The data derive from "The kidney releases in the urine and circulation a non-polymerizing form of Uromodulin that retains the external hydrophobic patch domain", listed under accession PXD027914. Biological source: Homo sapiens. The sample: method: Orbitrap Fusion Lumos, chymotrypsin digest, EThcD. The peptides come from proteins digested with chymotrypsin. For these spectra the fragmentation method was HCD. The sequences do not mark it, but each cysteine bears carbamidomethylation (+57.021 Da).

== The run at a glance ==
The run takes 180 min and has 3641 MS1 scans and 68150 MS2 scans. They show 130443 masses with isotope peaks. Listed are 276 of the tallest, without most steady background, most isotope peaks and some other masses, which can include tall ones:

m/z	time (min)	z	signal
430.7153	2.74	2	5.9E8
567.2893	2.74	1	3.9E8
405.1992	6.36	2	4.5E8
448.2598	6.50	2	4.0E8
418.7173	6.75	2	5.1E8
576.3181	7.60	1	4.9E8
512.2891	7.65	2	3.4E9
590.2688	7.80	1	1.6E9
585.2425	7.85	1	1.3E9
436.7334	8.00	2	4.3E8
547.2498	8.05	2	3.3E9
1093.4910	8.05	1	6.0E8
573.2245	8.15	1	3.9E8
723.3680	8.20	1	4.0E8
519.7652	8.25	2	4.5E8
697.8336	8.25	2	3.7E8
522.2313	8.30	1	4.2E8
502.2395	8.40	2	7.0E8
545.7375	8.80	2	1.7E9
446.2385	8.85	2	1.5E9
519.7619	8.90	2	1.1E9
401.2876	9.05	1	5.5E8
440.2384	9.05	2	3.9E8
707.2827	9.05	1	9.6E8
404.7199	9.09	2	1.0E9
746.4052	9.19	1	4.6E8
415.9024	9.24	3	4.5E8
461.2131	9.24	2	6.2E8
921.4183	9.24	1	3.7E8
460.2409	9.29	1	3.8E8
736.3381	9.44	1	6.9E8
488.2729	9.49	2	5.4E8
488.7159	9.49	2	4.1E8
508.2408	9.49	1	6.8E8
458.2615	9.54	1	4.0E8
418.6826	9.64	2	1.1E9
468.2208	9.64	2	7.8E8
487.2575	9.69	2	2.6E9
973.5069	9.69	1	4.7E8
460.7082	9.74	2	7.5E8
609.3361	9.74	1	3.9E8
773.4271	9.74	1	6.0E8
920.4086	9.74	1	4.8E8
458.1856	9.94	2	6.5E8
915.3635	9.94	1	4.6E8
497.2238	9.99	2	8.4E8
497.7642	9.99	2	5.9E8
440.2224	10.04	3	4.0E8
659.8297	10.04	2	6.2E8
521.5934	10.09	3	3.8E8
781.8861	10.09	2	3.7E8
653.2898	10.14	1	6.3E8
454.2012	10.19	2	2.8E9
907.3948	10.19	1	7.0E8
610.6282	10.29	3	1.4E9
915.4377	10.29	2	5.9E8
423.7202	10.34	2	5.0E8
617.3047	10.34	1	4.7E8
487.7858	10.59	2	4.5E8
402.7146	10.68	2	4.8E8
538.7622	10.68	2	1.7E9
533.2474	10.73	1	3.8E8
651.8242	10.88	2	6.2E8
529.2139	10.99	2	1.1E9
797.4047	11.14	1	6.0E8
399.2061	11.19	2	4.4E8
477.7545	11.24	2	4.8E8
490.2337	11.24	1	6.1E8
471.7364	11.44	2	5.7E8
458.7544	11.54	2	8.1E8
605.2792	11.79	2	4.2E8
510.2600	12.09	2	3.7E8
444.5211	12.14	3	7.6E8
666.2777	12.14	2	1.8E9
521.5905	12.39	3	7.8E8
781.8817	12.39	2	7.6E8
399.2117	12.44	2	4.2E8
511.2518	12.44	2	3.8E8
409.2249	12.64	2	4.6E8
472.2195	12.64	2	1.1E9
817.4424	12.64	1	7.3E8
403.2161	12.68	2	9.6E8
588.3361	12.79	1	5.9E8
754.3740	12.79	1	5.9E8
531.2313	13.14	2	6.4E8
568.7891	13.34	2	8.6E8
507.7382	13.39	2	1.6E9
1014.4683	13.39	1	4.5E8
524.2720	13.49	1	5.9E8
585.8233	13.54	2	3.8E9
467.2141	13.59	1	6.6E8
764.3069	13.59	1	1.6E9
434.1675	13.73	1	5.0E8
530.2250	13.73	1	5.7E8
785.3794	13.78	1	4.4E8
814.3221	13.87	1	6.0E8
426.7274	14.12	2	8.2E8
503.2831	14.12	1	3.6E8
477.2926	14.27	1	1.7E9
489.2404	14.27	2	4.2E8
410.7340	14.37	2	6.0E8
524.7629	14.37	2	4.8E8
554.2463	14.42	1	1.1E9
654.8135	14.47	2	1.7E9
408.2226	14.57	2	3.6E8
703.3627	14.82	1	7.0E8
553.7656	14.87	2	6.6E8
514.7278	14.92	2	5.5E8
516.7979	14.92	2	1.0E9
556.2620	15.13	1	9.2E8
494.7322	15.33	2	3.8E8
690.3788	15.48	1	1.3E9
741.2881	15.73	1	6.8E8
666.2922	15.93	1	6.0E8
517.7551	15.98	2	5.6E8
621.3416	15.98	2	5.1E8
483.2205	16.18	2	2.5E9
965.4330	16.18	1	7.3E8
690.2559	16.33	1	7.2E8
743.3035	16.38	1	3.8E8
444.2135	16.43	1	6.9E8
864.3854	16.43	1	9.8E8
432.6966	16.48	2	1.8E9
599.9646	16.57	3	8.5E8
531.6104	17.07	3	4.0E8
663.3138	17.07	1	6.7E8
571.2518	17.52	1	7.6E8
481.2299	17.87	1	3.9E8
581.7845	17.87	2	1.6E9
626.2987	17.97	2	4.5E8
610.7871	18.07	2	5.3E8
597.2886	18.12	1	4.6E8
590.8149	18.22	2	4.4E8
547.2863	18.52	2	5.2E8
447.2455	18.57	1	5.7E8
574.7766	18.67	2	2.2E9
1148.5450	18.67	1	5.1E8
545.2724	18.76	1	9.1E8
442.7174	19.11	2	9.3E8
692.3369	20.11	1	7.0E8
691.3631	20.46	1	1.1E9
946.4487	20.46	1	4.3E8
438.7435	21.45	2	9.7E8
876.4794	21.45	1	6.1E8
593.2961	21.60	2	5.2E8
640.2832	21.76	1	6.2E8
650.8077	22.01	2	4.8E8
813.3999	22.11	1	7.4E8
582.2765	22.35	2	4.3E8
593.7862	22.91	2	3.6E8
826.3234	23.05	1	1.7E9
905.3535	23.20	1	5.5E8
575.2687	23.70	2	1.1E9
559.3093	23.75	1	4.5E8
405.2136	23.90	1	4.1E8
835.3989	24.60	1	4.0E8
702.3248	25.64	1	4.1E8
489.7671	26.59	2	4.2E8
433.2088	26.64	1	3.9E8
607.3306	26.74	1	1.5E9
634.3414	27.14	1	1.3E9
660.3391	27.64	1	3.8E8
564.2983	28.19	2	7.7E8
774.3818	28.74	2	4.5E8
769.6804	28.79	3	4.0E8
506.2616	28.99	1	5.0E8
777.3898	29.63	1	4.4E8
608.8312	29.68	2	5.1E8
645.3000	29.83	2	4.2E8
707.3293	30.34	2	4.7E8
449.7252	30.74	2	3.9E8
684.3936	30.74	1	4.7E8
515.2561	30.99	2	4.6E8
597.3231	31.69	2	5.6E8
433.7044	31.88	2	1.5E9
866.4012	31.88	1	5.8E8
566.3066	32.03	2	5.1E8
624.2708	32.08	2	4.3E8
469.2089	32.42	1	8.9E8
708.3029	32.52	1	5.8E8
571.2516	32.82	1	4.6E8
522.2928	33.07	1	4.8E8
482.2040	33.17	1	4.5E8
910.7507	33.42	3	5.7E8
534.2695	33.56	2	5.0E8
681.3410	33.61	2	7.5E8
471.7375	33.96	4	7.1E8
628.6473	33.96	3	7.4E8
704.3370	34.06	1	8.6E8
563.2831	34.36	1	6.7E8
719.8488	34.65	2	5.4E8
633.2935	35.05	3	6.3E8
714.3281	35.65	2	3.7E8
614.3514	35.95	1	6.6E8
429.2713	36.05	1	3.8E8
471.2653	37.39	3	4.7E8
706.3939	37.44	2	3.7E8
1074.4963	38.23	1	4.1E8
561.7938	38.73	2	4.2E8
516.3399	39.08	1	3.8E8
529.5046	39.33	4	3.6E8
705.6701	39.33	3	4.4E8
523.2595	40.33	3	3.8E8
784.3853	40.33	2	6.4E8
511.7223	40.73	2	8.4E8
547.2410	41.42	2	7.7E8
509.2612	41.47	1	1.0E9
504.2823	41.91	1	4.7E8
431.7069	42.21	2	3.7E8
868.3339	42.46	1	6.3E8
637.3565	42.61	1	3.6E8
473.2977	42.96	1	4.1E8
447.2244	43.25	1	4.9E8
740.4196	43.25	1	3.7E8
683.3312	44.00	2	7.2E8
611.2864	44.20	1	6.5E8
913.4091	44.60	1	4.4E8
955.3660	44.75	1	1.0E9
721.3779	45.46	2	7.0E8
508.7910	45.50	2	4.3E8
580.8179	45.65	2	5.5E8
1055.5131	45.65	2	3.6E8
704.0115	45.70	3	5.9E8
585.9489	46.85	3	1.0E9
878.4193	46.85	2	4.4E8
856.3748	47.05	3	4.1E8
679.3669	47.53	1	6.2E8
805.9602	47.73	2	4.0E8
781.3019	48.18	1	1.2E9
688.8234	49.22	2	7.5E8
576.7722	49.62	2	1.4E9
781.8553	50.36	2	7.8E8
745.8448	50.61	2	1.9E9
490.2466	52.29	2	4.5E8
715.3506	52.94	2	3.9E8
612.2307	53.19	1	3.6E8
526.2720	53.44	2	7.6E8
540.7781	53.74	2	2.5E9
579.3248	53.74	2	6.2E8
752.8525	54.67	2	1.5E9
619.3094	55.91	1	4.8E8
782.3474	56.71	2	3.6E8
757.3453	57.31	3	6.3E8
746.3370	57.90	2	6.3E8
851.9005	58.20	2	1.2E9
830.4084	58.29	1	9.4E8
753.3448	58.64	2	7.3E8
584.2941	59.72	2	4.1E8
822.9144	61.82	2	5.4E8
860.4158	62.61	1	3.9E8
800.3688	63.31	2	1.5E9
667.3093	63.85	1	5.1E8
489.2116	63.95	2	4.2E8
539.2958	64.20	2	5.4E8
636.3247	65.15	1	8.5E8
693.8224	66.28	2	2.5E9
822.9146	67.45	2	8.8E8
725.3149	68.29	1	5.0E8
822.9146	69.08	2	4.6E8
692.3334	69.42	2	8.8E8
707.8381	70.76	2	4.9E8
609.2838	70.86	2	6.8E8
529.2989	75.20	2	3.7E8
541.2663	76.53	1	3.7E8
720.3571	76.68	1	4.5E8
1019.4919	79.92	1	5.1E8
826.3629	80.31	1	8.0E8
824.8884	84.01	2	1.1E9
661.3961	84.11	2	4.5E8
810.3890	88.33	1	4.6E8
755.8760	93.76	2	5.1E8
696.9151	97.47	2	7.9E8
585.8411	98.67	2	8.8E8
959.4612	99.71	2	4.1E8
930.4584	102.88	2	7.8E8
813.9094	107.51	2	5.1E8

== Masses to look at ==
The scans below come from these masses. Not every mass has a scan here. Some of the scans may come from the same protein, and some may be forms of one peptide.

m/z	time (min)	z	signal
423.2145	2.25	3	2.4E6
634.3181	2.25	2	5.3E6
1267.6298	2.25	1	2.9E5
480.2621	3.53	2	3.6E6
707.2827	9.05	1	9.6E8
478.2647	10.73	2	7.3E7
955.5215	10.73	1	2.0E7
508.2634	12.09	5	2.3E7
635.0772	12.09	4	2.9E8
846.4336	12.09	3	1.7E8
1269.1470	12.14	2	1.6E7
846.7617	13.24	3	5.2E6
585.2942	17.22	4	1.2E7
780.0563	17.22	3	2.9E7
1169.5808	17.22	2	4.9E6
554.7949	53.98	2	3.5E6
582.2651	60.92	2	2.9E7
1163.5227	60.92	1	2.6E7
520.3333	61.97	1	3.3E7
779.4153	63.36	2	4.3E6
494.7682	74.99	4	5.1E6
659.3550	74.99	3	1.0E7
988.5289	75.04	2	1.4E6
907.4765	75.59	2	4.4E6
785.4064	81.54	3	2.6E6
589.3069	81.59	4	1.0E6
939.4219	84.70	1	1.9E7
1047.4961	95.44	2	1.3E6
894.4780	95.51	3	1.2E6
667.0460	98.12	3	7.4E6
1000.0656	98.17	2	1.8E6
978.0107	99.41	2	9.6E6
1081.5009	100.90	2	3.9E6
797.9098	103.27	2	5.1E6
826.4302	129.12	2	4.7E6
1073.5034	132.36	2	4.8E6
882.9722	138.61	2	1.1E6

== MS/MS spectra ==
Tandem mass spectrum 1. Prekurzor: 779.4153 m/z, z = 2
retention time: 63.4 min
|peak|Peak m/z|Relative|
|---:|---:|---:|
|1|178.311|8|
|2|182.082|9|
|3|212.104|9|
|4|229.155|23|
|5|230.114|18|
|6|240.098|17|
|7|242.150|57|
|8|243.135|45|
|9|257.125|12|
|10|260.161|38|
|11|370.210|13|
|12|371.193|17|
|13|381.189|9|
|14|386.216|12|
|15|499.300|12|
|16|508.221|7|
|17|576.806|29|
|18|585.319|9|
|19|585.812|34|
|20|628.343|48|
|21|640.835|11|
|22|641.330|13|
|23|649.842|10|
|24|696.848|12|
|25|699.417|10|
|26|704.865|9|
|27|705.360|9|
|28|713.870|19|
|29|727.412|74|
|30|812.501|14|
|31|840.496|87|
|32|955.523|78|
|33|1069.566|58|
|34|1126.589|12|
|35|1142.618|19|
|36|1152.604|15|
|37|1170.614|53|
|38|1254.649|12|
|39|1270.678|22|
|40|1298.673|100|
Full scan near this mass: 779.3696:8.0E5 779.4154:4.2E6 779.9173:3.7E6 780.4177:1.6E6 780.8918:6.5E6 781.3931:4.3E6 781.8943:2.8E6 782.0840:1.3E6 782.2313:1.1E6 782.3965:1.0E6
Matched peaks:
  260.16 y2
  230.11 b2
  386.22 b3
  499.30 b4
  628.34 b5
  727.41 b6
  840.50 b7
  955.52 b8
  1069.57 b9
  1170.61 b10
  585.81 b10^2
  1298.67 b11
  649.84 b11^2
  713.87 b12^2
  242.15 y2-H2O
  243.14 y2-NH3
  370.21 y3-H2O
  371.19 y3-NH3
  212.10 b2-H2O
  1152.60 b10-H2O
  576.81 b10-H2O^2
  640.84 b11-H2O^2
  641.33 b11-NH3^2
  704.87 b12-H2O^2
  705.36 b12-NH3^2
  699.42 a6
  812.50 a7
  1142.62 a10
  1270.68 a11
  257.13 internal QQ
Potential peptides:
1. TQRIEVLDNTQQL (confident, 99%)

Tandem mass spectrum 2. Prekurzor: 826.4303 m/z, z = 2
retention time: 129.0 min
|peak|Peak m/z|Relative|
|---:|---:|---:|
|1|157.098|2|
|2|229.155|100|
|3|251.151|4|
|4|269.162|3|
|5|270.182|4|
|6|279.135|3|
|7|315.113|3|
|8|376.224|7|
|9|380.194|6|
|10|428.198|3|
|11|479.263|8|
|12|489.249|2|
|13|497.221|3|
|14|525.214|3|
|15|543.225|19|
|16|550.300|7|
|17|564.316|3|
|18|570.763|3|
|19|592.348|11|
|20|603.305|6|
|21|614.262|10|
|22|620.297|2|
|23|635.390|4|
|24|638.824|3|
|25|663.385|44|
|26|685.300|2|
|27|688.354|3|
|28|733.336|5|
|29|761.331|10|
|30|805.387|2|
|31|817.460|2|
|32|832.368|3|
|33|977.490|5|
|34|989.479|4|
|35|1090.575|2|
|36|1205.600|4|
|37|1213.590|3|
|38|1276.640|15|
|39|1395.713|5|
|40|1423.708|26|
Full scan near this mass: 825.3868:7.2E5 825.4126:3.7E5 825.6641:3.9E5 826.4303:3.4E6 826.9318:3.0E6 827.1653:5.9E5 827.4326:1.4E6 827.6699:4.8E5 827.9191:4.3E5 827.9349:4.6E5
Matched peaks:
  229.16 y2
  376.22 y3
  989.48 y9
  251.15 b2
  380.19 b3
  479.26 b4
  592.35 b5
  663.39 b6
  817.46 b8
  977.49 b9
  489.25 b9^2
  1090.58 b10
  1205.60 b11
  603.31 b11^2
  1276.64 b12
  638.82 b12^2
  1423.71 b13
  635.39 a6
  1395.71 a13
  315.11 internal PGC
  428.20 internal PGCL
  543.23 internal PGCLD
  614.26 internal PGCLDA
Potential peptides:
1. IHEVLAPGCLDAFPL (confident, 99%)

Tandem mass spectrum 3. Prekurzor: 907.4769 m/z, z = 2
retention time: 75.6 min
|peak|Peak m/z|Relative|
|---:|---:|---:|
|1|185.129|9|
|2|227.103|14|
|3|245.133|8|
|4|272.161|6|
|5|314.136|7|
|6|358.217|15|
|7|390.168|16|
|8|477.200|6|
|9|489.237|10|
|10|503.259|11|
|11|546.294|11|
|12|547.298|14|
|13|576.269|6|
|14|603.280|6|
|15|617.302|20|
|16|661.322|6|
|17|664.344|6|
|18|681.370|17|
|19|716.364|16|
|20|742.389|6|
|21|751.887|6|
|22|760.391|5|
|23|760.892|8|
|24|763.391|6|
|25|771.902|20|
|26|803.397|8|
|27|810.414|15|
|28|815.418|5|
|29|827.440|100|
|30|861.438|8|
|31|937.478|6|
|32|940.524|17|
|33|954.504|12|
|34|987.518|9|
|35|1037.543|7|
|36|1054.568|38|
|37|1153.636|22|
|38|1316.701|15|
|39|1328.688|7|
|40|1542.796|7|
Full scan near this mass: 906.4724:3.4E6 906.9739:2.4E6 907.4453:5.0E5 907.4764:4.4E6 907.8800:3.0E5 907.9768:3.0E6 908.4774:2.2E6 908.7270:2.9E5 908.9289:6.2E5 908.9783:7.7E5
Matched peaks:
  503.26 y5
  617.30 y6
  827.44 y8
  940.52 y9
  1054.57 y10
  1153.64 y11
  1316.70 y12
  1542.80 y14
  771.90 y14^2
  815.42 y15^2
  185.13 b2
  272.16 b3
  661.32 b6
  760.39 b7
  987.52 b9
  810.41 y8-NH3
  1037.54 y10-NH3
  763.39 y14-NH3^2
  227.10 internal PE
  314.14 internal SPE
  390.17 internal PEY
  477.20 internal SPEY
  489.24 internal PEYV
  603.28 internal PEYVN
  716.36 internal PEYVNL
Potential peptides:
1. LASPEYVNLPINGNGKQ (confident, 99%)

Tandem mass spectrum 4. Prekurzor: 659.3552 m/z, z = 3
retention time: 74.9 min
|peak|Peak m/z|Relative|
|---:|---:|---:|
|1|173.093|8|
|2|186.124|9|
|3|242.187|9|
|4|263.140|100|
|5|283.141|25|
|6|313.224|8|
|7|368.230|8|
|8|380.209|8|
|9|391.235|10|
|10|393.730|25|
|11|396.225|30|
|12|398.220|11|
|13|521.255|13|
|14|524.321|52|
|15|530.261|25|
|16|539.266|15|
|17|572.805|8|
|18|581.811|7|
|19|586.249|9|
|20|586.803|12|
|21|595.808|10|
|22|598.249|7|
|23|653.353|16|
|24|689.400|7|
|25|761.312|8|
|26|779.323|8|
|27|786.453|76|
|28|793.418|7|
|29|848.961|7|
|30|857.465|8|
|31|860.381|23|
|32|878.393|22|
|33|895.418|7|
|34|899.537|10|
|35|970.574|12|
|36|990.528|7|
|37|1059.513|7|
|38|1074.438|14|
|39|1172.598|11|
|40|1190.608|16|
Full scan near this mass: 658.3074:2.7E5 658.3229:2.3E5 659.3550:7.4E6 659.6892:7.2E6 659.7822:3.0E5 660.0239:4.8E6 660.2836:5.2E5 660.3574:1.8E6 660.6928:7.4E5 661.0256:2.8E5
Matched peaks:
  263.14 y2
  391.24 y3
  689.40 y6
  786.45 y7
  393.73 y7^2
  899.54 y8
  970.57 y9
  779.32 b7
  878.39 b8
  539.27 b10^2
  1190.61 b11
  595.81 b11^2
  793.42 b15^2
  857.47 b16^2
  598.25 b6-H2O
  761.31 b7-H2O
  860.38 b8-H2O
  1059.51 b10-H2O
  530.26 b10-H2O^2
  1172.60 b11-H2O
  586.80 b11-H2O^2
  173.09 a2
  653.35 parent-H2O^3
  186.12 internal GK
  242.19 internal LK
  283.14 internal PGQ
  313.22 internal KAL
  396.23 internal LPGQ
  524.32 internal PGQLK
Potential peptides:
1. EAGKDDYVKALPGQLKPF (fairly confident, 90%)

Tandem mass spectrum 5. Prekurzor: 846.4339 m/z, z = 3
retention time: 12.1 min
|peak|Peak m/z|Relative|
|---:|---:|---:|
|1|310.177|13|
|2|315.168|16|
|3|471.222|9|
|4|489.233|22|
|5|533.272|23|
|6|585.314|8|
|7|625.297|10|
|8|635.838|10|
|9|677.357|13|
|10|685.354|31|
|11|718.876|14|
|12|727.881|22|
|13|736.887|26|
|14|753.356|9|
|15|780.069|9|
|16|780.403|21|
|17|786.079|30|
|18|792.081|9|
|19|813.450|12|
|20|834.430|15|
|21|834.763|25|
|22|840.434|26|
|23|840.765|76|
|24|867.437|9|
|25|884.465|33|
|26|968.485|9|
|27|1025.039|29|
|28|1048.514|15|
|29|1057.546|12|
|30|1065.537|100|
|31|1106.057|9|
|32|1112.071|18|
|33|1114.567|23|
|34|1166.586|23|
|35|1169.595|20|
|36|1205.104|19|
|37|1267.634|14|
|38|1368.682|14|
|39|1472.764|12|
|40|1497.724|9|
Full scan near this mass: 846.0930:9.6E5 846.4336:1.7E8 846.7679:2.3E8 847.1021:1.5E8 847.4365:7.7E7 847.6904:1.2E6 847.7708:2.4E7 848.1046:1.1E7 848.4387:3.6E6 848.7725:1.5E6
Matched peaks:
  310.18 y2
  625.30 y5
  753.36 y6
  968.49 y8
  1065.54 y9
  533.27 y9^2
  1166.59 y10
  1267.63 y11
  1368.68 y12
  1497.72 y13
  1025.04 y19^2
  1112.07 y21^2
  1205.10 y23^2
  315.17 b3
  489.23 b5
  685.35 b7
  813.45 b8
  585.31 b12^2
  635.84 b13^2
  1472.76 b15
  736.89 b15^2
  1057.55 b21^2
  1114.57 b22^2
  1048.51 y9-NH3
  471.22 b5-H2O
  677.36 b14-H2O^2
  727.88 b15-H2O^2
  884.47 b18-NH3^2
  1106.06 b22-NH3^2
  840.43 parent-H2O^3
  840.77 parent-NH3^3
Potential peptides:
1. KADSSPVKAGVETTTPSKQSNNKY (confident, 99%)

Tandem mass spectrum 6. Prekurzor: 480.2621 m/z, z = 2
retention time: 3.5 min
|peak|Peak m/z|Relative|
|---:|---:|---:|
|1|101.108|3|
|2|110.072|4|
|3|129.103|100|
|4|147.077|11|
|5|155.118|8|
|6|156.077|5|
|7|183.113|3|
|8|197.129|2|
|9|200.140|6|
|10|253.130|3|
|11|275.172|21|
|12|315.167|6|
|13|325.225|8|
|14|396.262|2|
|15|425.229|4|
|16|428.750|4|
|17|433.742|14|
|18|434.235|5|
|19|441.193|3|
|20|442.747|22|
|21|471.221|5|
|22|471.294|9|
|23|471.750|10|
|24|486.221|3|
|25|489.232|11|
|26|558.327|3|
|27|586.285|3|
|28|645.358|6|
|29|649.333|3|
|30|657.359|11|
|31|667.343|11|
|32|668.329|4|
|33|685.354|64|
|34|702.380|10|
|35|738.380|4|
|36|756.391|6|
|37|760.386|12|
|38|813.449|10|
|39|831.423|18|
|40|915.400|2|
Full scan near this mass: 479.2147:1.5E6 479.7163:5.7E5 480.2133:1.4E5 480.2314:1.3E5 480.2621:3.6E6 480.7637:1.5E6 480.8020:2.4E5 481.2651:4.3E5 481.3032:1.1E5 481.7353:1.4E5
Compared with scan 5, the neutral mass is about 1577.77 Da lighter. Recurring here: scan 5's b3, b5, b7 and b8.
Matched peaks:
  147.08 y2
  275.17 y3
  471.29 y5
  558.33 y6
  645.36 y7
  760.39 y8
  831.42 y9
  200.14 b2
  315.17 b3
  489.23 b5
  586.29 b6
  685.35 b7
  813.45 b8
  442.75 b9^2
  183.11 b2-NH3
  471.22 b5-H2O
  667.34 b7-H2O
  668.33 b7-NH3
  433.74 b9-H2O^2
  434.24 b9-NH3^2
  101.11 a1
  657.36 a7
  471.75 parent-NH3^2
  197.13 internal PV
  325.23 internal PVK
  396.26 internal PVKA
Potential peptides:
1. KADSSPVKAG (confident, 99%)

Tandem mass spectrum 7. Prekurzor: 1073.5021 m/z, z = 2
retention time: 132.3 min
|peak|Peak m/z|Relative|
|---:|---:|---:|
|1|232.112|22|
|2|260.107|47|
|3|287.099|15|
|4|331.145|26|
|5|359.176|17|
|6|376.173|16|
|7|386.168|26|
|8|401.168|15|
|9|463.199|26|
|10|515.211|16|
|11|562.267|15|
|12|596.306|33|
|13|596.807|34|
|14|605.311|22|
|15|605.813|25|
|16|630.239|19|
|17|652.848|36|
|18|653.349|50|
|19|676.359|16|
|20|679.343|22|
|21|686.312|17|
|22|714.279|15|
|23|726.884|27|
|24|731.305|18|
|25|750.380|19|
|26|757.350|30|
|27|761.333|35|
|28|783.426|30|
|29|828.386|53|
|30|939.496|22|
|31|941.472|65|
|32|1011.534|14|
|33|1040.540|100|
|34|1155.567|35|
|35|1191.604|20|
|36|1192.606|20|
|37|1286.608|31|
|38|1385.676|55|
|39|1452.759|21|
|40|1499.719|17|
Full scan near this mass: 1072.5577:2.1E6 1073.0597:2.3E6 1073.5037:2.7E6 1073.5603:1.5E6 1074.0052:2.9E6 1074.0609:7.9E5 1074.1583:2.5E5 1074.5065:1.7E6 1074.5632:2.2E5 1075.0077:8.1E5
Matched peaks:
  376.17 y3
  761.33 y7
  686.31 b6
  757.35 b7
  828.39 b8
  941.47 b9
  1040.54 b10
  1155.57 b11
  1286.61 b12
  1385.68 b13
  1499.72 b14
  287.10 internal NDG
  386.17 internal QQE
  401.17 internal DGVE
Potential peptides:
1. GKDQQEAALVDMVNDGVEDL (confident, 99%)

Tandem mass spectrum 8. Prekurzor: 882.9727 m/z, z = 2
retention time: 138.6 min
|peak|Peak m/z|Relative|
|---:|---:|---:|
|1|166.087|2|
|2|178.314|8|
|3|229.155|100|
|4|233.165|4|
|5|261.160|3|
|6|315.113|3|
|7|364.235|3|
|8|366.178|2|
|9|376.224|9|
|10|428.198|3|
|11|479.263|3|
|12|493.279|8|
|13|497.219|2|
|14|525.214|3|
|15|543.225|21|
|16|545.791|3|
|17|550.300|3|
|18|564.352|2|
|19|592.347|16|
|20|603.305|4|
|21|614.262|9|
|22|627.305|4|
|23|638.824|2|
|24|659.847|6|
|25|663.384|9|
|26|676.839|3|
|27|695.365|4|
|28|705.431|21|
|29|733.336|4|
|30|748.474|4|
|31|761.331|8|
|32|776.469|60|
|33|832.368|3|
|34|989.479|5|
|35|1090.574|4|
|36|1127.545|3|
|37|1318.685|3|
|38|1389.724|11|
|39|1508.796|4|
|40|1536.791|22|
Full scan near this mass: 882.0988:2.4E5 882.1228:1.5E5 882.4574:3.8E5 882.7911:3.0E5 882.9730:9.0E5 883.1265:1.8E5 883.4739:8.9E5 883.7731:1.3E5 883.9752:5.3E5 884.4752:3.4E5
Compared with scan 2, this peptide measures about 113.08 Da heavier. Shared peaks include scan 2's y2, y3 and y9. Moved by the same mass: that scan's b2 to 364.24 (b3 here), b3 to 493.28 (b4 here), b4 to 592.35 (b5 here), b5 to 705.43 (b6 here), b6 to 776.47 (b7 here).
Matched peaks:
  229.16 y2
  376.22 y3
  989.48 y9
  364.24 b3
  493.28 b4
  592.35 b5
  705.43 b6
  776.47 b7
  1090.57 b10
  545.79 b10^2
  1318.69 b12
  659.85 b12^2
  1389.72 b13
  695.37 b13^2
  1536.79 b14
  564.35 a5
  748.47 a7
  1508.80 a14
  315.11 internal PGC
  366.18 internal HEV
  428.20 internal PGCL
  479.26 internal IHEV
  543.23 internal PGCLD
  614.26 internal PGCLDA
Potential peptides:
1. LIHEVLAPGCLDAFPL (confident, 99%)

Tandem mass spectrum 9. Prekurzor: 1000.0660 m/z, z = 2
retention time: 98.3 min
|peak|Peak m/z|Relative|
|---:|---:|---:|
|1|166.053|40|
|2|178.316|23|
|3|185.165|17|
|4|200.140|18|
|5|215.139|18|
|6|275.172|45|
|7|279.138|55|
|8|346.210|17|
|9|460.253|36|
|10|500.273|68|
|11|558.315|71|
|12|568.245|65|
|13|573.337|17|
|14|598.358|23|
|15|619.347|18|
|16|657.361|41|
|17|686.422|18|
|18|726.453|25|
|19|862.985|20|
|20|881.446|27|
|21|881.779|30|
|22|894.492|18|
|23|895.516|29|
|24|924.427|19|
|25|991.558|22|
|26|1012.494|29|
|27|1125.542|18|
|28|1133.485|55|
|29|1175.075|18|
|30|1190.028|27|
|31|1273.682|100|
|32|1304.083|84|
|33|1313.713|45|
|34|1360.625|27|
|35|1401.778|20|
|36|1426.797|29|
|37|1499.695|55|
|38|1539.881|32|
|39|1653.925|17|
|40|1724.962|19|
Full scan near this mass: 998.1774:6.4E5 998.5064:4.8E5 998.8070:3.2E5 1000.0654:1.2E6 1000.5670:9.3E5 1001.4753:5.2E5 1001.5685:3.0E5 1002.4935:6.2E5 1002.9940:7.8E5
Matched peaks:
  275.17 y2
  346.21 y3
  460.25 y4
  573.34 y5
  686.42 y6
  1273.68 y11
  1401.78 y12
  598.36 b7
  726.45 b8
  1313.71 b13
  657.36 b13^2
  1426.80 b14
  1539.88 b15
  1653.93 b16
  1724.96 b17
  862.99 b17^2
  185.17 a2
  991.56 parent-NH3^2
  200.14 internal AK
Potential peptides:
1. LVGGASLKPEFVDIINAKQ (fairly confident, 90%)

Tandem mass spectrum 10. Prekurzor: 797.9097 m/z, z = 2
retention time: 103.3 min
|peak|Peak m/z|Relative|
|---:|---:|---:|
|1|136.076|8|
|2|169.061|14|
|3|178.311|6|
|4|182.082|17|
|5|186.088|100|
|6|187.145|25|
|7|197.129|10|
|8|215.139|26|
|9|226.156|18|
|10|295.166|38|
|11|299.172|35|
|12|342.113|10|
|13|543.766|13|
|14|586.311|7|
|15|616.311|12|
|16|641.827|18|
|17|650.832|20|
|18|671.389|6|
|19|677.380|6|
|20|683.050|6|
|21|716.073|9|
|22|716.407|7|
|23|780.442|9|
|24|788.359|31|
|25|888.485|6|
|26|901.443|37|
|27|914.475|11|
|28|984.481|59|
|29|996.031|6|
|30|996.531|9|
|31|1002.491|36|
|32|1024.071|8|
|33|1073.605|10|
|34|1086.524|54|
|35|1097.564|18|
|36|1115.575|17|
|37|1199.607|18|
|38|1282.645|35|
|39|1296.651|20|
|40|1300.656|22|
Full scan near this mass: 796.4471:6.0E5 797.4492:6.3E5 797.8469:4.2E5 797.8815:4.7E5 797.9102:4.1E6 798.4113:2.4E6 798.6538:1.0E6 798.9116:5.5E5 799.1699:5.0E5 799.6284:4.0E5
Matched peaks:
  182.08 y1
  295.17 y2
  1296.65 y11
  186.09 b2
  299.17 b3
  671.39 b6
  914.48 b8
  1086.52 b10
  543.77 b10^2
  1199.61 b11
  1300.66 b12
  650.83 b12^2
  169.06 b2-NH3
  1282.65 b12-H2O
  641.83 b12-H2O^2
  187.15 internal LT-CO
  197.13 internal LT-H2O
  215.14 internal LT
  226.16 internal PK
  616.31 internal PKFQD
  136.08 immonium Y
Potential peptides:
1. GQLPKFQDGDLTLY (confident, 99%)

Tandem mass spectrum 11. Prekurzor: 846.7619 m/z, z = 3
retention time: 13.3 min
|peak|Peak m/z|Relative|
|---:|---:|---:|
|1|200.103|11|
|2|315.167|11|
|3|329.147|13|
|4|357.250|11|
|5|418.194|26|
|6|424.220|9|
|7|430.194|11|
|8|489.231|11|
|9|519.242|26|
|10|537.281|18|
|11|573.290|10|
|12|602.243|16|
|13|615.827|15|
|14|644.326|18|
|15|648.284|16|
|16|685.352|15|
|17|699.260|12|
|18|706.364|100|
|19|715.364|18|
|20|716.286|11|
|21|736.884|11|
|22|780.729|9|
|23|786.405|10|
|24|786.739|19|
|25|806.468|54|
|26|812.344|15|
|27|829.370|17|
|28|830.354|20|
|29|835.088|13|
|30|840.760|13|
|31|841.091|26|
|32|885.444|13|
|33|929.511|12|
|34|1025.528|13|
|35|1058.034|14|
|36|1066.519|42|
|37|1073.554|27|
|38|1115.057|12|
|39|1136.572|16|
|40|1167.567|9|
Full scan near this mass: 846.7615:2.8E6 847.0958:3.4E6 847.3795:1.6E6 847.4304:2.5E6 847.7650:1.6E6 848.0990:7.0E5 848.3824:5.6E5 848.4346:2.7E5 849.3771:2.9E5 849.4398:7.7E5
Against scan 5, this peptide measures about 0.98 Da heavier. Recurring here: scan 5's b3, b5, b7 and b15^2. Moved by the same mass, divided by the ion's charge: scan 5's b21^2 to 1058.03, b22^2 to 1115.06, y9 to 1066.52, y10 to 1167.57, y19^2 to 1025.53.
Matched peaks:
  424.22 y3
  1066.52 y9
  1167.57 y10
  1025.53 y19^2
  315.17 b3
  489.23 b5
  685.35 b7
  736.88 b15^2
  1058.03 b21^2
  1115.06 b22^2
  840.76 parent-H2O^3
  841.09 parent-NH3^3
Potential peptides:
1. KADSSPVKAGVETTTPSKQSN[Deamidated]NKY (leaning, 80%)

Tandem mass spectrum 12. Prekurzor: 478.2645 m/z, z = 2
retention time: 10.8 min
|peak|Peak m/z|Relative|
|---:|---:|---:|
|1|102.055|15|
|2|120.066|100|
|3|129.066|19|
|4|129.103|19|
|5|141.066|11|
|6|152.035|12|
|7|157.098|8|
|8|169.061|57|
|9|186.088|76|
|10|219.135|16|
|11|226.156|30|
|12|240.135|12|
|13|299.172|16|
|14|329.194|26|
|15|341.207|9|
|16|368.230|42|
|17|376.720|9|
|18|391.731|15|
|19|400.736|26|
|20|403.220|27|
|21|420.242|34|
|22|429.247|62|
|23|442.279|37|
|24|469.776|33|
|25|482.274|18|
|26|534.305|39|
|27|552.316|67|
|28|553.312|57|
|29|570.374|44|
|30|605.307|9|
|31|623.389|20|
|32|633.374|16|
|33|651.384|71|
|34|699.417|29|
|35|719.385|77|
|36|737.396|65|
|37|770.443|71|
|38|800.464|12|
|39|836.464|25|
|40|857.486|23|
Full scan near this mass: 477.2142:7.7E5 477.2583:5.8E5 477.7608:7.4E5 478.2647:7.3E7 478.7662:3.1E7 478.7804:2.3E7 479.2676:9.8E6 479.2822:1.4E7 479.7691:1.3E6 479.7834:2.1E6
Matched peaks:
  120.07 y1
  219.14 y2
  403.22 y4
  770.44 y8
  186.09 b2
  482.27 b5
  553.31 b6
  737.40 b8
  836.46 b9
  102.06 y1-H2O
  376.72 y8-H2O^2
  169.06 b2-NH3
  719.39 b8-H2O
  226.16 internal PK
  240.14 internal AAP
  368.23 internal PKAA
  552.32 internal PKAAPS
Potential peptides:
1. GQPKAAPSVT (confident, 99%)

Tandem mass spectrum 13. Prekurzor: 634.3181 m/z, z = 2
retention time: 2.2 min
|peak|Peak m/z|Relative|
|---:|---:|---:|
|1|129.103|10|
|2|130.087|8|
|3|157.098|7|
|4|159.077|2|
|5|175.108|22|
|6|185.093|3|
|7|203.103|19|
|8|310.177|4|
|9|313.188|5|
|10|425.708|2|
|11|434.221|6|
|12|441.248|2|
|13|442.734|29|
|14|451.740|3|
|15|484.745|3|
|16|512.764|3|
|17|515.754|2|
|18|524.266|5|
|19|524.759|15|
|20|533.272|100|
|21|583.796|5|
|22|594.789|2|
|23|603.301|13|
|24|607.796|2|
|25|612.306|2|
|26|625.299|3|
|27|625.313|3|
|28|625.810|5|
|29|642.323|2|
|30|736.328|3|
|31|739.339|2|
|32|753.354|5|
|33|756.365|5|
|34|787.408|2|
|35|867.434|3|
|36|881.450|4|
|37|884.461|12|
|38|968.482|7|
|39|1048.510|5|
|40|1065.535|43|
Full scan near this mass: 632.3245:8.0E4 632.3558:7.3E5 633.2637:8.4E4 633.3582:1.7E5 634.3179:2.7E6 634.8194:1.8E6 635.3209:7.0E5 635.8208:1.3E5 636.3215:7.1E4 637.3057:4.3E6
Against scan 5, the neutral mass is about 1269.66 Da lighter. The peaks in common include scan 5's y2, y5, y6, y8, y9 and y9^2. Shifted by that mass: scan 5's b15 to 203.10 (b2 here).
Matched peaks:
  310.18 y2
  625.30 y5
  753.35 y6
  881.45 y7
  968.48 y8
  484.75 y8^2
  1065.54 y9
  533.27 y9^2
  583.80 y10^2
  203.10 b2
  736.33 y6-NH3
  1048.51 y9-NH3
  524.27 y9-H2O^2
  524.76 y9-NH3^2
  185.09 b2-H2O
  175.11 a2
  625.31 parent-H2O^2
  625.81 parent-NH3^2
  313.19 internal PSK
  441.25 internal PSKQ
  642.32 internal PSKQSN
Potential peptides:
1. TTPSKQSNNKY (confident, 99%)

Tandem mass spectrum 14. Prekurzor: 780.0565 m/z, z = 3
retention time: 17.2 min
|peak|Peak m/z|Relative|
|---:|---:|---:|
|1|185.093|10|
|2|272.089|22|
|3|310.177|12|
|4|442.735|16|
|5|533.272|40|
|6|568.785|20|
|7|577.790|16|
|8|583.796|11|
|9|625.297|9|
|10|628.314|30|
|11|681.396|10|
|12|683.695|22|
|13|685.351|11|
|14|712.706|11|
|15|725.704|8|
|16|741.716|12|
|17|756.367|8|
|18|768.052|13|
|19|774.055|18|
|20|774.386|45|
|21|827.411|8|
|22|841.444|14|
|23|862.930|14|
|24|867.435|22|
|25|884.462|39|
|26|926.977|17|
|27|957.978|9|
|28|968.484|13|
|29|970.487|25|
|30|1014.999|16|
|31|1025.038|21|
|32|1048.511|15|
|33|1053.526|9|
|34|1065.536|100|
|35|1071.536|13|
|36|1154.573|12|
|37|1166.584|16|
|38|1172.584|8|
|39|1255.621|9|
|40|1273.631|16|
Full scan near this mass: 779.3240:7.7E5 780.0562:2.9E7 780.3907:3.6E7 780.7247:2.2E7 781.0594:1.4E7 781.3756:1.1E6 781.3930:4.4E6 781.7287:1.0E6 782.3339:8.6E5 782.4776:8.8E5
Compared with scan 5, this peptide measures about 199.13 Da lighter. Recurring here: scan 5's y2, y5, y8, y9, y9^2, y10 and y19^2. Shifted by that mass, divided by the ion's charge: scan 5's b15 to 1273.63 (b13 here), b21^2 to 957.98 (b19^2 here), b22^2 to 1015.00 (b20^2 here).
Matched peaks:
  310.18 y2
  625.30 y5
  968.48 y8
  1065.54 y9
  533.27 y9^2
  1166.58 y10
  583.80 y10^2
  827.41 y15^2
  862.93 y16^2
  926.98 y17^2
  1025.04 y19^2
  683.70 y19^3
  712.71 y20^3
  741.72 y21^3
  685.35 b7
  841.44 b9
  970.49 b10
  1071.54 b11
  1172.58 b12
  1273.63 b13
  957.98 b19^2
  1015.00 b20^2
  1048.51 y9-NH3
  272.09 b3-H2O
  1053.53 b11-H2O
  1154.57 b12-H2O
  577.79 b12-H2O^2
  1255.62 b13-H2O
  628.31 b13-H2O^2
  774.06 parent-H2O^3
  774.39 parent-NH3^3
  185.09 internal SP
Potential peptides:
1. DSSPVKAGVETTTPSKQSNNKY (confident, 99%)

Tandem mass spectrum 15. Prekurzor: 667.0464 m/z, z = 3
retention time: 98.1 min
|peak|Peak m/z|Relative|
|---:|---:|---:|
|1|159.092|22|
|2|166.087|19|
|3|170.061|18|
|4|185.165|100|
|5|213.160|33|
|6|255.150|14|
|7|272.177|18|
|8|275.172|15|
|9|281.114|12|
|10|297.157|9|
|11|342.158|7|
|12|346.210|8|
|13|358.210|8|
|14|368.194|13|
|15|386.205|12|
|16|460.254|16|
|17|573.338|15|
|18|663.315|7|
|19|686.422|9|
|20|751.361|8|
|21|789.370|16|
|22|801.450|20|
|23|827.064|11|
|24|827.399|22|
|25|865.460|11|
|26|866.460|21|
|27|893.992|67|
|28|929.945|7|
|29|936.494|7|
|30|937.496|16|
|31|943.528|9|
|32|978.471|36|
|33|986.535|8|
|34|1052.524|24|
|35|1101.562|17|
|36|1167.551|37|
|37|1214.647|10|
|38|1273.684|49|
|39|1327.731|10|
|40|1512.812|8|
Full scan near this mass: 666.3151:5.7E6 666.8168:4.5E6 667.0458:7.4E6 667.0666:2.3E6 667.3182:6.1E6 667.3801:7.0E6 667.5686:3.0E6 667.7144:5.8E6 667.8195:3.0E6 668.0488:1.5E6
Same neutral mass as scan 9, at another charge and at about the same time. The peaks in common include that scan's y2, y3, y4, y5, y6 and y11.
Matched peaks:
  275.17 y2
  346.21 y3
  460.25 y4
  573.34 y5
  686.42 y6
  801.45 y7
  1273.68 y11
  893.99 y17^2
  943.53 y18^2
  213.16 b2
  185.17 a2
Potential peptides:
1. LVGGASLKPEFVDIINAKQ (confident, 99%)

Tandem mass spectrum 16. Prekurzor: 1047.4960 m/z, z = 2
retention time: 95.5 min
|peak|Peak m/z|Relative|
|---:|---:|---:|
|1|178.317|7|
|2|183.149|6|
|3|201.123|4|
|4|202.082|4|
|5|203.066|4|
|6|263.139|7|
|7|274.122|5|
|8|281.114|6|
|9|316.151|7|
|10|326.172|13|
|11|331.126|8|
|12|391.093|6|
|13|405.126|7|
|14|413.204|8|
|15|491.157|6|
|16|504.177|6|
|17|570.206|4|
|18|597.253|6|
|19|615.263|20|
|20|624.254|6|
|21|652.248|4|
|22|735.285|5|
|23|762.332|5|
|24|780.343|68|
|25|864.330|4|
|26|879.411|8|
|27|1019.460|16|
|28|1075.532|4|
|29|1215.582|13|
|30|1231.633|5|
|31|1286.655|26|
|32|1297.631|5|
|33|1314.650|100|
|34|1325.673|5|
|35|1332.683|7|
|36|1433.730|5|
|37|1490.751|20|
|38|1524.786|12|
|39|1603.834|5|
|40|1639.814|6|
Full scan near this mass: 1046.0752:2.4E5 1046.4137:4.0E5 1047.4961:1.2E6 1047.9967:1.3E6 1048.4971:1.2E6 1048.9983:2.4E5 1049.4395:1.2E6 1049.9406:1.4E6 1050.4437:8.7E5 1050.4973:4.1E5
Matched peaks:
  281.11 y2
  570.21 y5
  780.34 y7
  879.41 y8
  1075.53 y10
  1231.63 y11
  1332.68 y12
  1433.73 y13
  1490.75 y14
  1603.83 y15
  202.08 b2
  331.13 b3
  491.16 b4
  1019.46 b9
  1215.58 b11
  1314.65 b12
  1524.79 b14
  1639.81 b15
  762.33 y7-H2O
  1297.63 b12-NH3
  1286.66 a12
  203.07 internal DS
  274.12 internal CL
  316.15 internal IDS
  326.17 internal PID
  405.13 internal DSSD
  413.20 internal PIDS
  615.26 internal PIDSSD
Potential peptides:
1. SNECLGTTRPVVPIDSSDF (confident, 99%)

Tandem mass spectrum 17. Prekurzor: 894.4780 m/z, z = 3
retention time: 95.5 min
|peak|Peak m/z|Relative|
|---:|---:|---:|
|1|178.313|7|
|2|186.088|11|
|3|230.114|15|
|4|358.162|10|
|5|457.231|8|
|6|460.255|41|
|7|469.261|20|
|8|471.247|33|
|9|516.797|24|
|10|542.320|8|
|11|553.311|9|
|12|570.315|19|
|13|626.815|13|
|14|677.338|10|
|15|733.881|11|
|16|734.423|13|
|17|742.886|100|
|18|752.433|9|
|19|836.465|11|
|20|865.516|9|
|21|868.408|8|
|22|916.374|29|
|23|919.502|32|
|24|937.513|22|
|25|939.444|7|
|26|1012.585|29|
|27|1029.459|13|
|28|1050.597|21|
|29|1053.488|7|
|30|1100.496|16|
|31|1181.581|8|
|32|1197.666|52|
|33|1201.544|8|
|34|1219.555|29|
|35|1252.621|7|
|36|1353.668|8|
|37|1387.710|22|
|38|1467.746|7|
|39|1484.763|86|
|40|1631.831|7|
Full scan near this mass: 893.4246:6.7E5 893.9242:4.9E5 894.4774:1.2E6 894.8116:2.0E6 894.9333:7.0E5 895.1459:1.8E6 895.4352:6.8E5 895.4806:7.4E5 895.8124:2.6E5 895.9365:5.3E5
Compared with scan 12, this peptide measures about 1725.90 Da heavier. The peaks in common include that scan's b2, b6 and b9.
Matched peaks:
  1387.71 y13
  1484.76 y14
  742.89 y14^2
  1631.83 y15
  186.09 b2
  553.31 b6
  836.47 b9
  937.51 b10
  469.26 b10^2
  1050.60 b11
  1197.67 b12
  1467.75 y14-NH3
  733.88 y14-H2O^2
  919.50 b10-H2O
  460.26 b10-H2O^2
  516.80 b11-H2O^2
Potential peptides:
1. GQPKAAPSVTLFPPSSEELQANKATL (fairly confident, 90%)

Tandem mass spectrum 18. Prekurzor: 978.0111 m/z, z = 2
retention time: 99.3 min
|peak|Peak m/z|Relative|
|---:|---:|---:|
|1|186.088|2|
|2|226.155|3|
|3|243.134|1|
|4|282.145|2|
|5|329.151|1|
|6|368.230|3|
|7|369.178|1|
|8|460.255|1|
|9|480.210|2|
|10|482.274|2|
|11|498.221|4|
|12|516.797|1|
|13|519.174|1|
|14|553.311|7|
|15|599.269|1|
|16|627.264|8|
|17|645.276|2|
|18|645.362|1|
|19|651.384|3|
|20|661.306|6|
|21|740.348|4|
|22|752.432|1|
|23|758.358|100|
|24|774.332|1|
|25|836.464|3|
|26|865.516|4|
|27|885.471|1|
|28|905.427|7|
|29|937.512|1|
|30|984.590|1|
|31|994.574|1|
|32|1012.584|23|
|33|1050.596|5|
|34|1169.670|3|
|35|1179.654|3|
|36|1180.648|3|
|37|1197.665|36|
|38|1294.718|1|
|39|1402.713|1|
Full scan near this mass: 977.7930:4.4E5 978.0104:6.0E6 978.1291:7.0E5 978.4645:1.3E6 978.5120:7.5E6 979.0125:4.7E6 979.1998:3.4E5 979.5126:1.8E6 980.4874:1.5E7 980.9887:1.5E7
Relative to scan 17, the neutral mass is about 726.40 Da lighter. Shared peaks include that scan's b2, b6, b9, b10, b11 and b12. Shifted by that mass: that scan's y13 to 661.31 (y6 here), y14 to 758.36 (y7 here), y15 to 905.43 (y8 here).
Matched peaks:
  661.31 y6
  758.36 y7
  905.43 y8
  1402.71 y13
  885.47 y17^2
  186.09 b2
  482.27 b5
  553.31 b6
  836.46 b9
  937.51 b10
  1050.60 b11
  1197.67 b12
  1294.72 b13
  243.13 y2-H2O
  740.35 y7-H2O
  460.26 b10-H2O^2
  516.80 b11-H2O^2
  1179.65 b12-H2O
  1180.65 b12-NH3
  1169.67 a12
  226.16 internal PK
  282.15 internal PPS
  368.23 internal PKAA
  369.18 internal PPSS
  498.22 internal PPSSE
  627.26 internal PPSSEE
  645.36 internal PSVTLF
Potential peptides:
1. GQPKAAPSVTLFPPSSEEL (fairly confident, 90%)

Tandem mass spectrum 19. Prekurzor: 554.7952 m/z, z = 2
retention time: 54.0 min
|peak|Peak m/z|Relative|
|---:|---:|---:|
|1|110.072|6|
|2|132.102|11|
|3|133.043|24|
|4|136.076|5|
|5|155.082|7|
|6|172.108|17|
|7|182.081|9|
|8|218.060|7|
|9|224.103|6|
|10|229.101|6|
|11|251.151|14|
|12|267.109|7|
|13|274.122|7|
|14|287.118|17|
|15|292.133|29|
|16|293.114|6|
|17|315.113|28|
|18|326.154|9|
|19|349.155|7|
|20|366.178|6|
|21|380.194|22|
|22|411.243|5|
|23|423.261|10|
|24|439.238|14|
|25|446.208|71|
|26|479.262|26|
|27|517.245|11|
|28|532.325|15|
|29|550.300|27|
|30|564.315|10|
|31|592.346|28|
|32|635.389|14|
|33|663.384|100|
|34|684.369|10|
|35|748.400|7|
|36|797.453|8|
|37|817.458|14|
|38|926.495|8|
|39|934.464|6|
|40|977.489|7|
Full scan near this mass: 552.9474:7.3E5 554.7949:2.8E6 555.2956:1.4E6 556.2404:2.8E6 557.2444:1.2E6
Against scan 2, this peptide measures about 543.27 Da lighter. Recurring here: scan 2's b2, b3, b4, b5, b6, b8 and b9. Moved by the same mass: that scan's y9 to 446.21 (y4 here).
Matched peaks:
  132.10 y1
  292.13 y2
  349.16 y3
  446.21 y4
  517.25 y5
  251.15 b2
  380.19 b3
  479.26 b4
  592.35 b5
  663.38 b6
  817.46 b8
  977.49 b9
  274.12 y2-H2O
  635.39 a6
  155.08 internal PG
  218.06 internal GC
  267.11 internal HE
  315.11 internal PGC
  366.18 internal HEV
  110.07 immonium H
  133.04 immonium C(cam)
Potential peptides:
1. IHEVLAPGCL (confident, 99%)

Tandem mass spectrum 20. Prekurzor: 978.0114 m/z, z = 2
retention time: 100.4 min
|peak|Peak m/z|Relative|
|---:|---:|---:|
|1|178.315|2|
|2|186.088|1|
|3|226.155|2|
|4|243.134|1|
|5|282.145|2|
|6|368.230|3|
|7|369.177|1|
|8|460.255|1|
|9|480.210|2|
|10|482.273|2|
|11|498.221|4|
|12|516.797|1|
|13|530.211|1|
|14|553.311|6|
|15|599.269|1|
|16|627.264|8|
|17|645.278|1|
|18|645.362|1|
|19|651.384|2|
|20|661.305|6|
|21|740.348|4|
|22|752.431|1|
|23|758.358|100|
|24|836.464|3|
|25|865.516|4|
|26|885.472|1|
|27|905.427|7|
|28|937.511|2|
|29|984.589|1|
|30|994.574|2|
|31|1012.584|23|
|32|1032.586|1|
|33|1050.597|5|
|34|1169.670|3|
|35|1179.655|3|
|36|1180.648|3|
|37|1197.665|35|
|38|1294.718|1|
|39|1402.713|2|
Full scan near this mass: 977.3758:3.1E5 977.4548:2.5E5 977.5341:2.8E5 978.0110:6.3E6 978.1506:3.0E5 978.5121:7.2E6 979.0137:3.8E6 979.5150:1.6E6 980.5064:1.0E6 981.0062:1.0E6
The same precursor as scan 18. The peaks in common include scan 18's b11, b12, b13, y6, y7, y8, y13 and y17^2.
Matched peaks:
  661.31 y6
  758.36 y7
  905.43 y8
  1402.71 y13
  885.47 y17^2
  186.09 b2
  482.27 b5
  553.31 b6
  836.46 b9
  937.51 b10
  1050.60 b11
  1197.67 b12
  1294.72 b13
  243.13 y2-H2O
  740.35 y7-H2O
  460.26 b10-H2O^2
  1032.59 b11-H2O
  516.80 b11-H2O^2
  1179.66 b12-H2O
  1180.65 b12-NH3
  1169.67 a12
  226.16 internal PK
  282.15 internal PPS
  368.23 internal PKAA
  369.18 internal PPSS
  498.22 internal PPSSE
  530.21 internal PSSEE
  627.26 internal PPSSEE
  645.36 internal PSVTLF
Potential peptides:
1. GQPKAAPSVTLFPPSSEEL (fairly confident, 90%)

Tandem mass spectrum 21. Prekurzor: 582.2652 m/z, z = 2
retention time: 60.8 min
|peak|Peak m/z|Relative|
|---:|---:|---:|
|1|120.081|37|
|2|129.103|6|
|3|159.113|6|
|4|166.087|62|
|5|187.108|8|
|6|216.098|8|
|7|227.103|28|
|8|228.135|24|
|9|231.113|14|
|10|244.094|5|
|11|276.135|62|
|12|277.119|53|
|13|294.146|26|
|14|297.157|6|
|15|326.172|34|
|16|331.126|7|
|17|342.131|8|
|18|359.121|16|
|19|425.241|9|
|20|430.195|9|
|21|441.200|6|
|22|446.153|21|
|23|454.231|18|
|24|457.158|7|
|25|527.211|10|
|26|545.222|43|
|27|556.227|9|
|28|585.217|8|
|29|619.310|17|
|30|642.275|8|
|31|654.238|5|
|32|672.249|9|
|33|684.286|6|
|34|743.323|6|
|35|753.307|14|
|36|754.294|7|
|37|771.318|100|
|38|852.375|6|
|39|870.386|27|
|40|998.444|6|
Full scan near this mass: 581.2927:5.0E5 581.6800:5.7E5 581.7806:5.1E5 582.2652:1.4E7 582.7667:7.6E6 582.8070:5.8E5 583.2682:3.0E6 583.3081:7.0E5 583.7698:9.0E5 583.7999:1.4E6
Matched peaks:
  166.09 y1
  294.15 y2
  619.31 y5
  187.11 b2
  430.20 b4
  545.22 b5
  642.28 b6
  771.32 b7
  870.39 b8
  998.44 b9
  276.14 y2-H2O
  277.12 y2-NH3
  297.16 b3-H2O
  527.21 b5-H2O
  753.31 b7-H2O
  754.29 b7-NH3
  852.38 b8-H2O
  159.11 a2
  743.32 a7
  216.10 internal SQ
  227.10 internal PE
  228.14 internal VQ
  244.09 internal QD
  326.17 internal PEV
  331.13 internal SQD
  342.13 internal DPE
  359.12 internal QDD
  441.20 internal DPEV
  446.15 internal SQDD
  454.23 internal PEVQ
  457.16 internal DDPE
  120.08 immonium F
Potential peptides:
1. VSQDDPEVQF (confident, 99%)

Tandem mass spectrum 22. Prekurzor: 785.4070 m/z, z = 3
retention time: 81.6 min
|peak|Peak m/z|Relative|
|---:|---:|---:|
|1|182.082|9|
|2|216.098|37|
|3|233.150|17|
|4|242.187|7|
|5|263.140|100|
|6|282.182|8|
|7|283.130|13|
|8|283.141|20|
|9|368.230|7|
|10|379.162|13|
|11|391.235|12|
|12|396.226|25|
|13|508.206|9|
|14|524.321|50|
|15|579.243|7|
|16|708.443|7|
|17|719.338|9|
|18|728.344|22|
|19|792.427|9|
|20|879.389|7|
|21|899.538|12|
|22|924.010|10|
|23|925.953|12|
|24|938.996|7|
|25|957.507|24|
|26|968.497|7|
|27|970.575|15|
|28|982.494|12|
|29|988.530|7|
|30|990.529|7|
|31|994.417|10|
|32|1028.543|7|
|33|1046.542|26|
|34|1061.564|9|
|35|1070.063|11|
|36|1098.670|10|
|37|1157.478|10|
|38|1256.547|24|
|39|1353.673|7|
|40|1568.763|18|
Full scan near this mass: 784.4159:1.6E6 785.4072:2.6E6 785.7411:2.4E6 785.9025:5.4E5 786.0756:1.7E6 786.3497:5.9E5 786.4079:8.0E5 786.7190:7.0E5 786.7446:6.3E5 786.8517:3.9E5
Against scan 4, the neutral mass is about 378.16 Da heavier. Recurring here: that scan's y2, y3, y8 and y9. Shifted by that mass, divided by the ion's charge: scan 4's b7 to 1157.48 (b10 here), b8 to 1256.55 (b11 here), b10^2 to 728.34 (b13^2 here), b11 to 1568.76 (b14 here), b15^2 to 982.49 (b18^2 here).
Matched peaks:
  263.14 y2
  391.24 y3
  899.54 y8
  970.58 y9
  1098.67 y10
  924.01 y17^2
  988.53 y18^2
  1070.06 y19^2
  216.10 b2
  379.16 b3
  508.21 b4
  579.24 b5
  879.39 b8
  994.42 b9
  1157.48 b10
  1256.55 b11
  728.34 b13^2
  1568.76 b14
  925.95 b17^2
  982.49 b18^2
  1046.54 b19^2
  719.34 b13-H2O^2
  242.19 internal LK
  282.18 internal ALP
  283.14 internal PGQ
  396.23 internal LPGQ
  524.32 internal PGQLK
Potential peptides:
1. TNYEAGKDDYVKALPGQLKPF (confident, 99%)

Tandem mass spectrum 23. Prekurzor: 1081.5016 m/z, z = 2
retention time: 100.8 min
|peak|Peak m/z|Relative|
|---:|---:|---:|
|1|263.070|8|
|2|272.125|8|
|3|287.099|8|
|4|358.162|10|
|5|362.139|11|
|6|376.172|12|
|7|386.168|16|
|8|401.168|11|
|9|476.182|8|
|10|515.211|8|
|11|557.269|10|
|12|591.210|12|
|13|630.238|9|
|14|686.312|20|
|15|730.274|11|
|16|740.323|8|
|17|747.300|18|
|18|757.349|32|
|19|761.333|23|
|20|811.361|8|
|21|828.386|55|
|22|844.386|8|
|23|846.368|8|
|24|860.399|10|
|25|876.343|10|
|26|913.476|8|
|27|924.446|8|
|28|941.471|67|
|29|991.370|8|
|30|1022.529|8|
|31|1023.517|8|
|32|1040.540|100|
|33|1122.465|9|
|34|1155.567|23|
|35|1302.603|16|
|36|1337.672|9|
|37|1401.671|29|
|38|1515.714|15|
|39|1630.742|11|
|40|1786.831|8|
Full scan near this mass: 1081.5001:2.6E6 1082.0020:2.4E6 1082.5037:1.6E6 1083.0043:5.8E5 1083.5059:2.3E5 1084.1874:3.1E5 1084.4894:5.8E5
Compared with scan 7, this peptide measures about 16.00 Da heavier. Shared peaks include that scan's b6, b7, b8, b9, b10, b11, y3 and y7. Moved by the same mass: scan 7's b12 to 1302.60, b13 to 1401.67, b14 to 1515.71.
Matched peaks:
  376.17 y3
  761.33 y7
  860.40 y8
  1122.47 y10
  557.27 b5
  686.31 b6
  757.35 b7
  828.39 b8
  941.47 b9
  1040.54 b10
  1155.57 b11
  1302.60 b12
  1401.67 b13
  1515.71 b14
  1630.74 b15
  844.39 b16^2
  1786.83 b17
  358.16 y3-H2O
  740.32 b7-NH3
  811.36 b8-NH3
  924.45 b9-NH3
  1022.53 b10-H2O
  1023.52 b10-NH3
  1337.67 b13-CH4SO
  913.48 a9
  263.07 internal DM[Oxidation]
  272.13 internal EAA
  287.10 internal NDG
  362.14 internal VDM[Oxidation]
  386.17 internal QQE
  401.17 internal DGVE
  476.18 internal DM[Oxidation]VN
Potential peptides:
1. GKDQQEAALVDM[Oxidation]VNDGVEDL (confident, 99%)

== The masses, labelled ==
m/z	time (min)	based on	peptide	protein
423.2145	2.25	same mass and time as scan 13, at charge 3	TTPSKQSNNKY	IGLC2 (or a close relative)
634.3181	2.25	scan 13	TTPSKQSNNKY	IGLC2 (or a close relative)
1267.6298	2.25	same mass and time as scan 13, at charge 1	TTPSKQSNNKY	IGLC2 (or a close relative)
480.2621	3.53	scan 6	KADSSPVKAG	IGLC2 (or a close relative)
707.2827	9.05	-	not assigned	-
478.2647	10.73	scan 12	GQPKAAPSVT	IGLC2 (or a close relative)
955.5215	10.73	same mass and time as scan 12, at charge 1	GQPKAAPSVT	IGLC2 (or a close relative)
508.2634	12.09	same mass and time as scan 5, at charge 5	KADSSPVKAGVETTTPSKQSNNKY	IGLC2 (or a close relative)
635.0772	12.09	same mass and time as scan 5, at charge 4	KADSSPVKAGVETTTPSKQSNNKY	IGLC2 (or a close relative)
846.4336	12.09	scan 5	KADSSPVKAGVETTTPSKQSNNKY	IGLC2 (or a close relative)
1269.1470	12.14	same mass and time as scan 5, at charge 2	KADSSPVKAGVETTTPSKQSNNKY	IGLC2 (or a close relative)
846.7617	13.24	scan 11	KADSSPVKAGVETTTPSKQSN[Deamidated]NKY (uncertain)	IGLC2 (or a close relative), if the peptide is right
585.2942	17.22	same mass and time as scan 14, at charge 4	DSSPVKAGVETTTPSKQSNNKY	IGLC2 (or a close relative)
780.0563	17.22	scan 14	DSSPVKAGVETTTPSKQSNNKY	IGLC2 (or a close relative)
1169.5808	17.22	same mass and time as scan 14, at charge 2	DSSPVKAGVETTTPSKQSNNKY	IGLC2 (or a close relative)
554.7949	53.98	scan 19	IHEVLAPGCL	GSTP1
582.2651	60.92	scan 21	VSQDDPEVQF	-
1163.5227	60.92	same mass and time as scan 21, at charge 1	VSQDDPEVQF	-
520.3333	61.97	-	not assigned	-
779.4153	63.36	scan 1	TQRIEVLDNTQQL	PAH
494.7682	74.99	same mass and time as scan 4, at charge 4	EAGKDDYVKALPGQLKPF	GSTP1
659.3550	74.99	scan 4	EAGKDDYVKALPGQLKPF	GSTP1
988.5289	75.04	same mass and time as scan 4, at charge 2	EAGKDDYVKALPGQLKPF	GSTP1
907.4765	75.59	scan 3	LASPEYVNLPINGNGKQ	GSTP1
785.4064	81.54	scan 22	TNYEAGKDDYVKALPGQLKPF	GSTP1
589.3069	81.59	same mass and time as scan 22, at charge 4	TNYEAGKDDYVKALPGQLKPF	GSTP1
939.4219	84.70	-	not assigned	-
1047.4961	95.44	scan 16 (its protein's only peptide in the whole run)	SNECLGTTRPVVPIDSSDF	PAM (rests on one peptide)
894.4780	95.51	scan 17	GQPKAAPSVTLFPPSSEELQANKATL	IGLC2 (or a close relative)
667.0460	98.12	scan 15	LVGGASLKPEFVDIINAKQ	TPI1
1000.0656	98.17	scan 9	LVGGASLKPEFVDIINAKQ	TPI1
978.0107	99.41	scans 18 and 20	GQPKAAPSVTLFPPSSEEL	IGLC2 (or a close relative)
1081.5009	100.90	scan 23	GKDQQEAALVDM[Oxidation]VNDGVEDL	GSTP1
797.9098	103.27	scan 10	GQLPKFQDGDLTLY	GSTP1
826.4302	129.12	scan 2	IHEVLAPGCLDAFPL	GSTP1
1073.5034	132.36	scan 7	GKDQQEAALVDMVNDGVEDL	GSTP1
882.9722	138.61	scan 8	LIHEVLAPGCLDAFPL	GSTP1

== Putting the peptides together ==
- Scans 2, 3, 4, 7, 8, 10, 19, 22 and 23: 8 peptides of Glutathione S-transferase P (GSTP1, P09211). These scans cover residues 51-64, 81-100, 110-130, 161-176 and 194-210 of its 210 residues.
- Scans 5, 6, 12, 13, 14, 17, 18 and 20: 7 peptides of Immunoglobulin lambda constant 2 (IGLC2, P0DOY2). These scans cover residues 1-26 and 43-66 of its 106 residues. Each could also come from a close relative. Scan 11 may belong here too.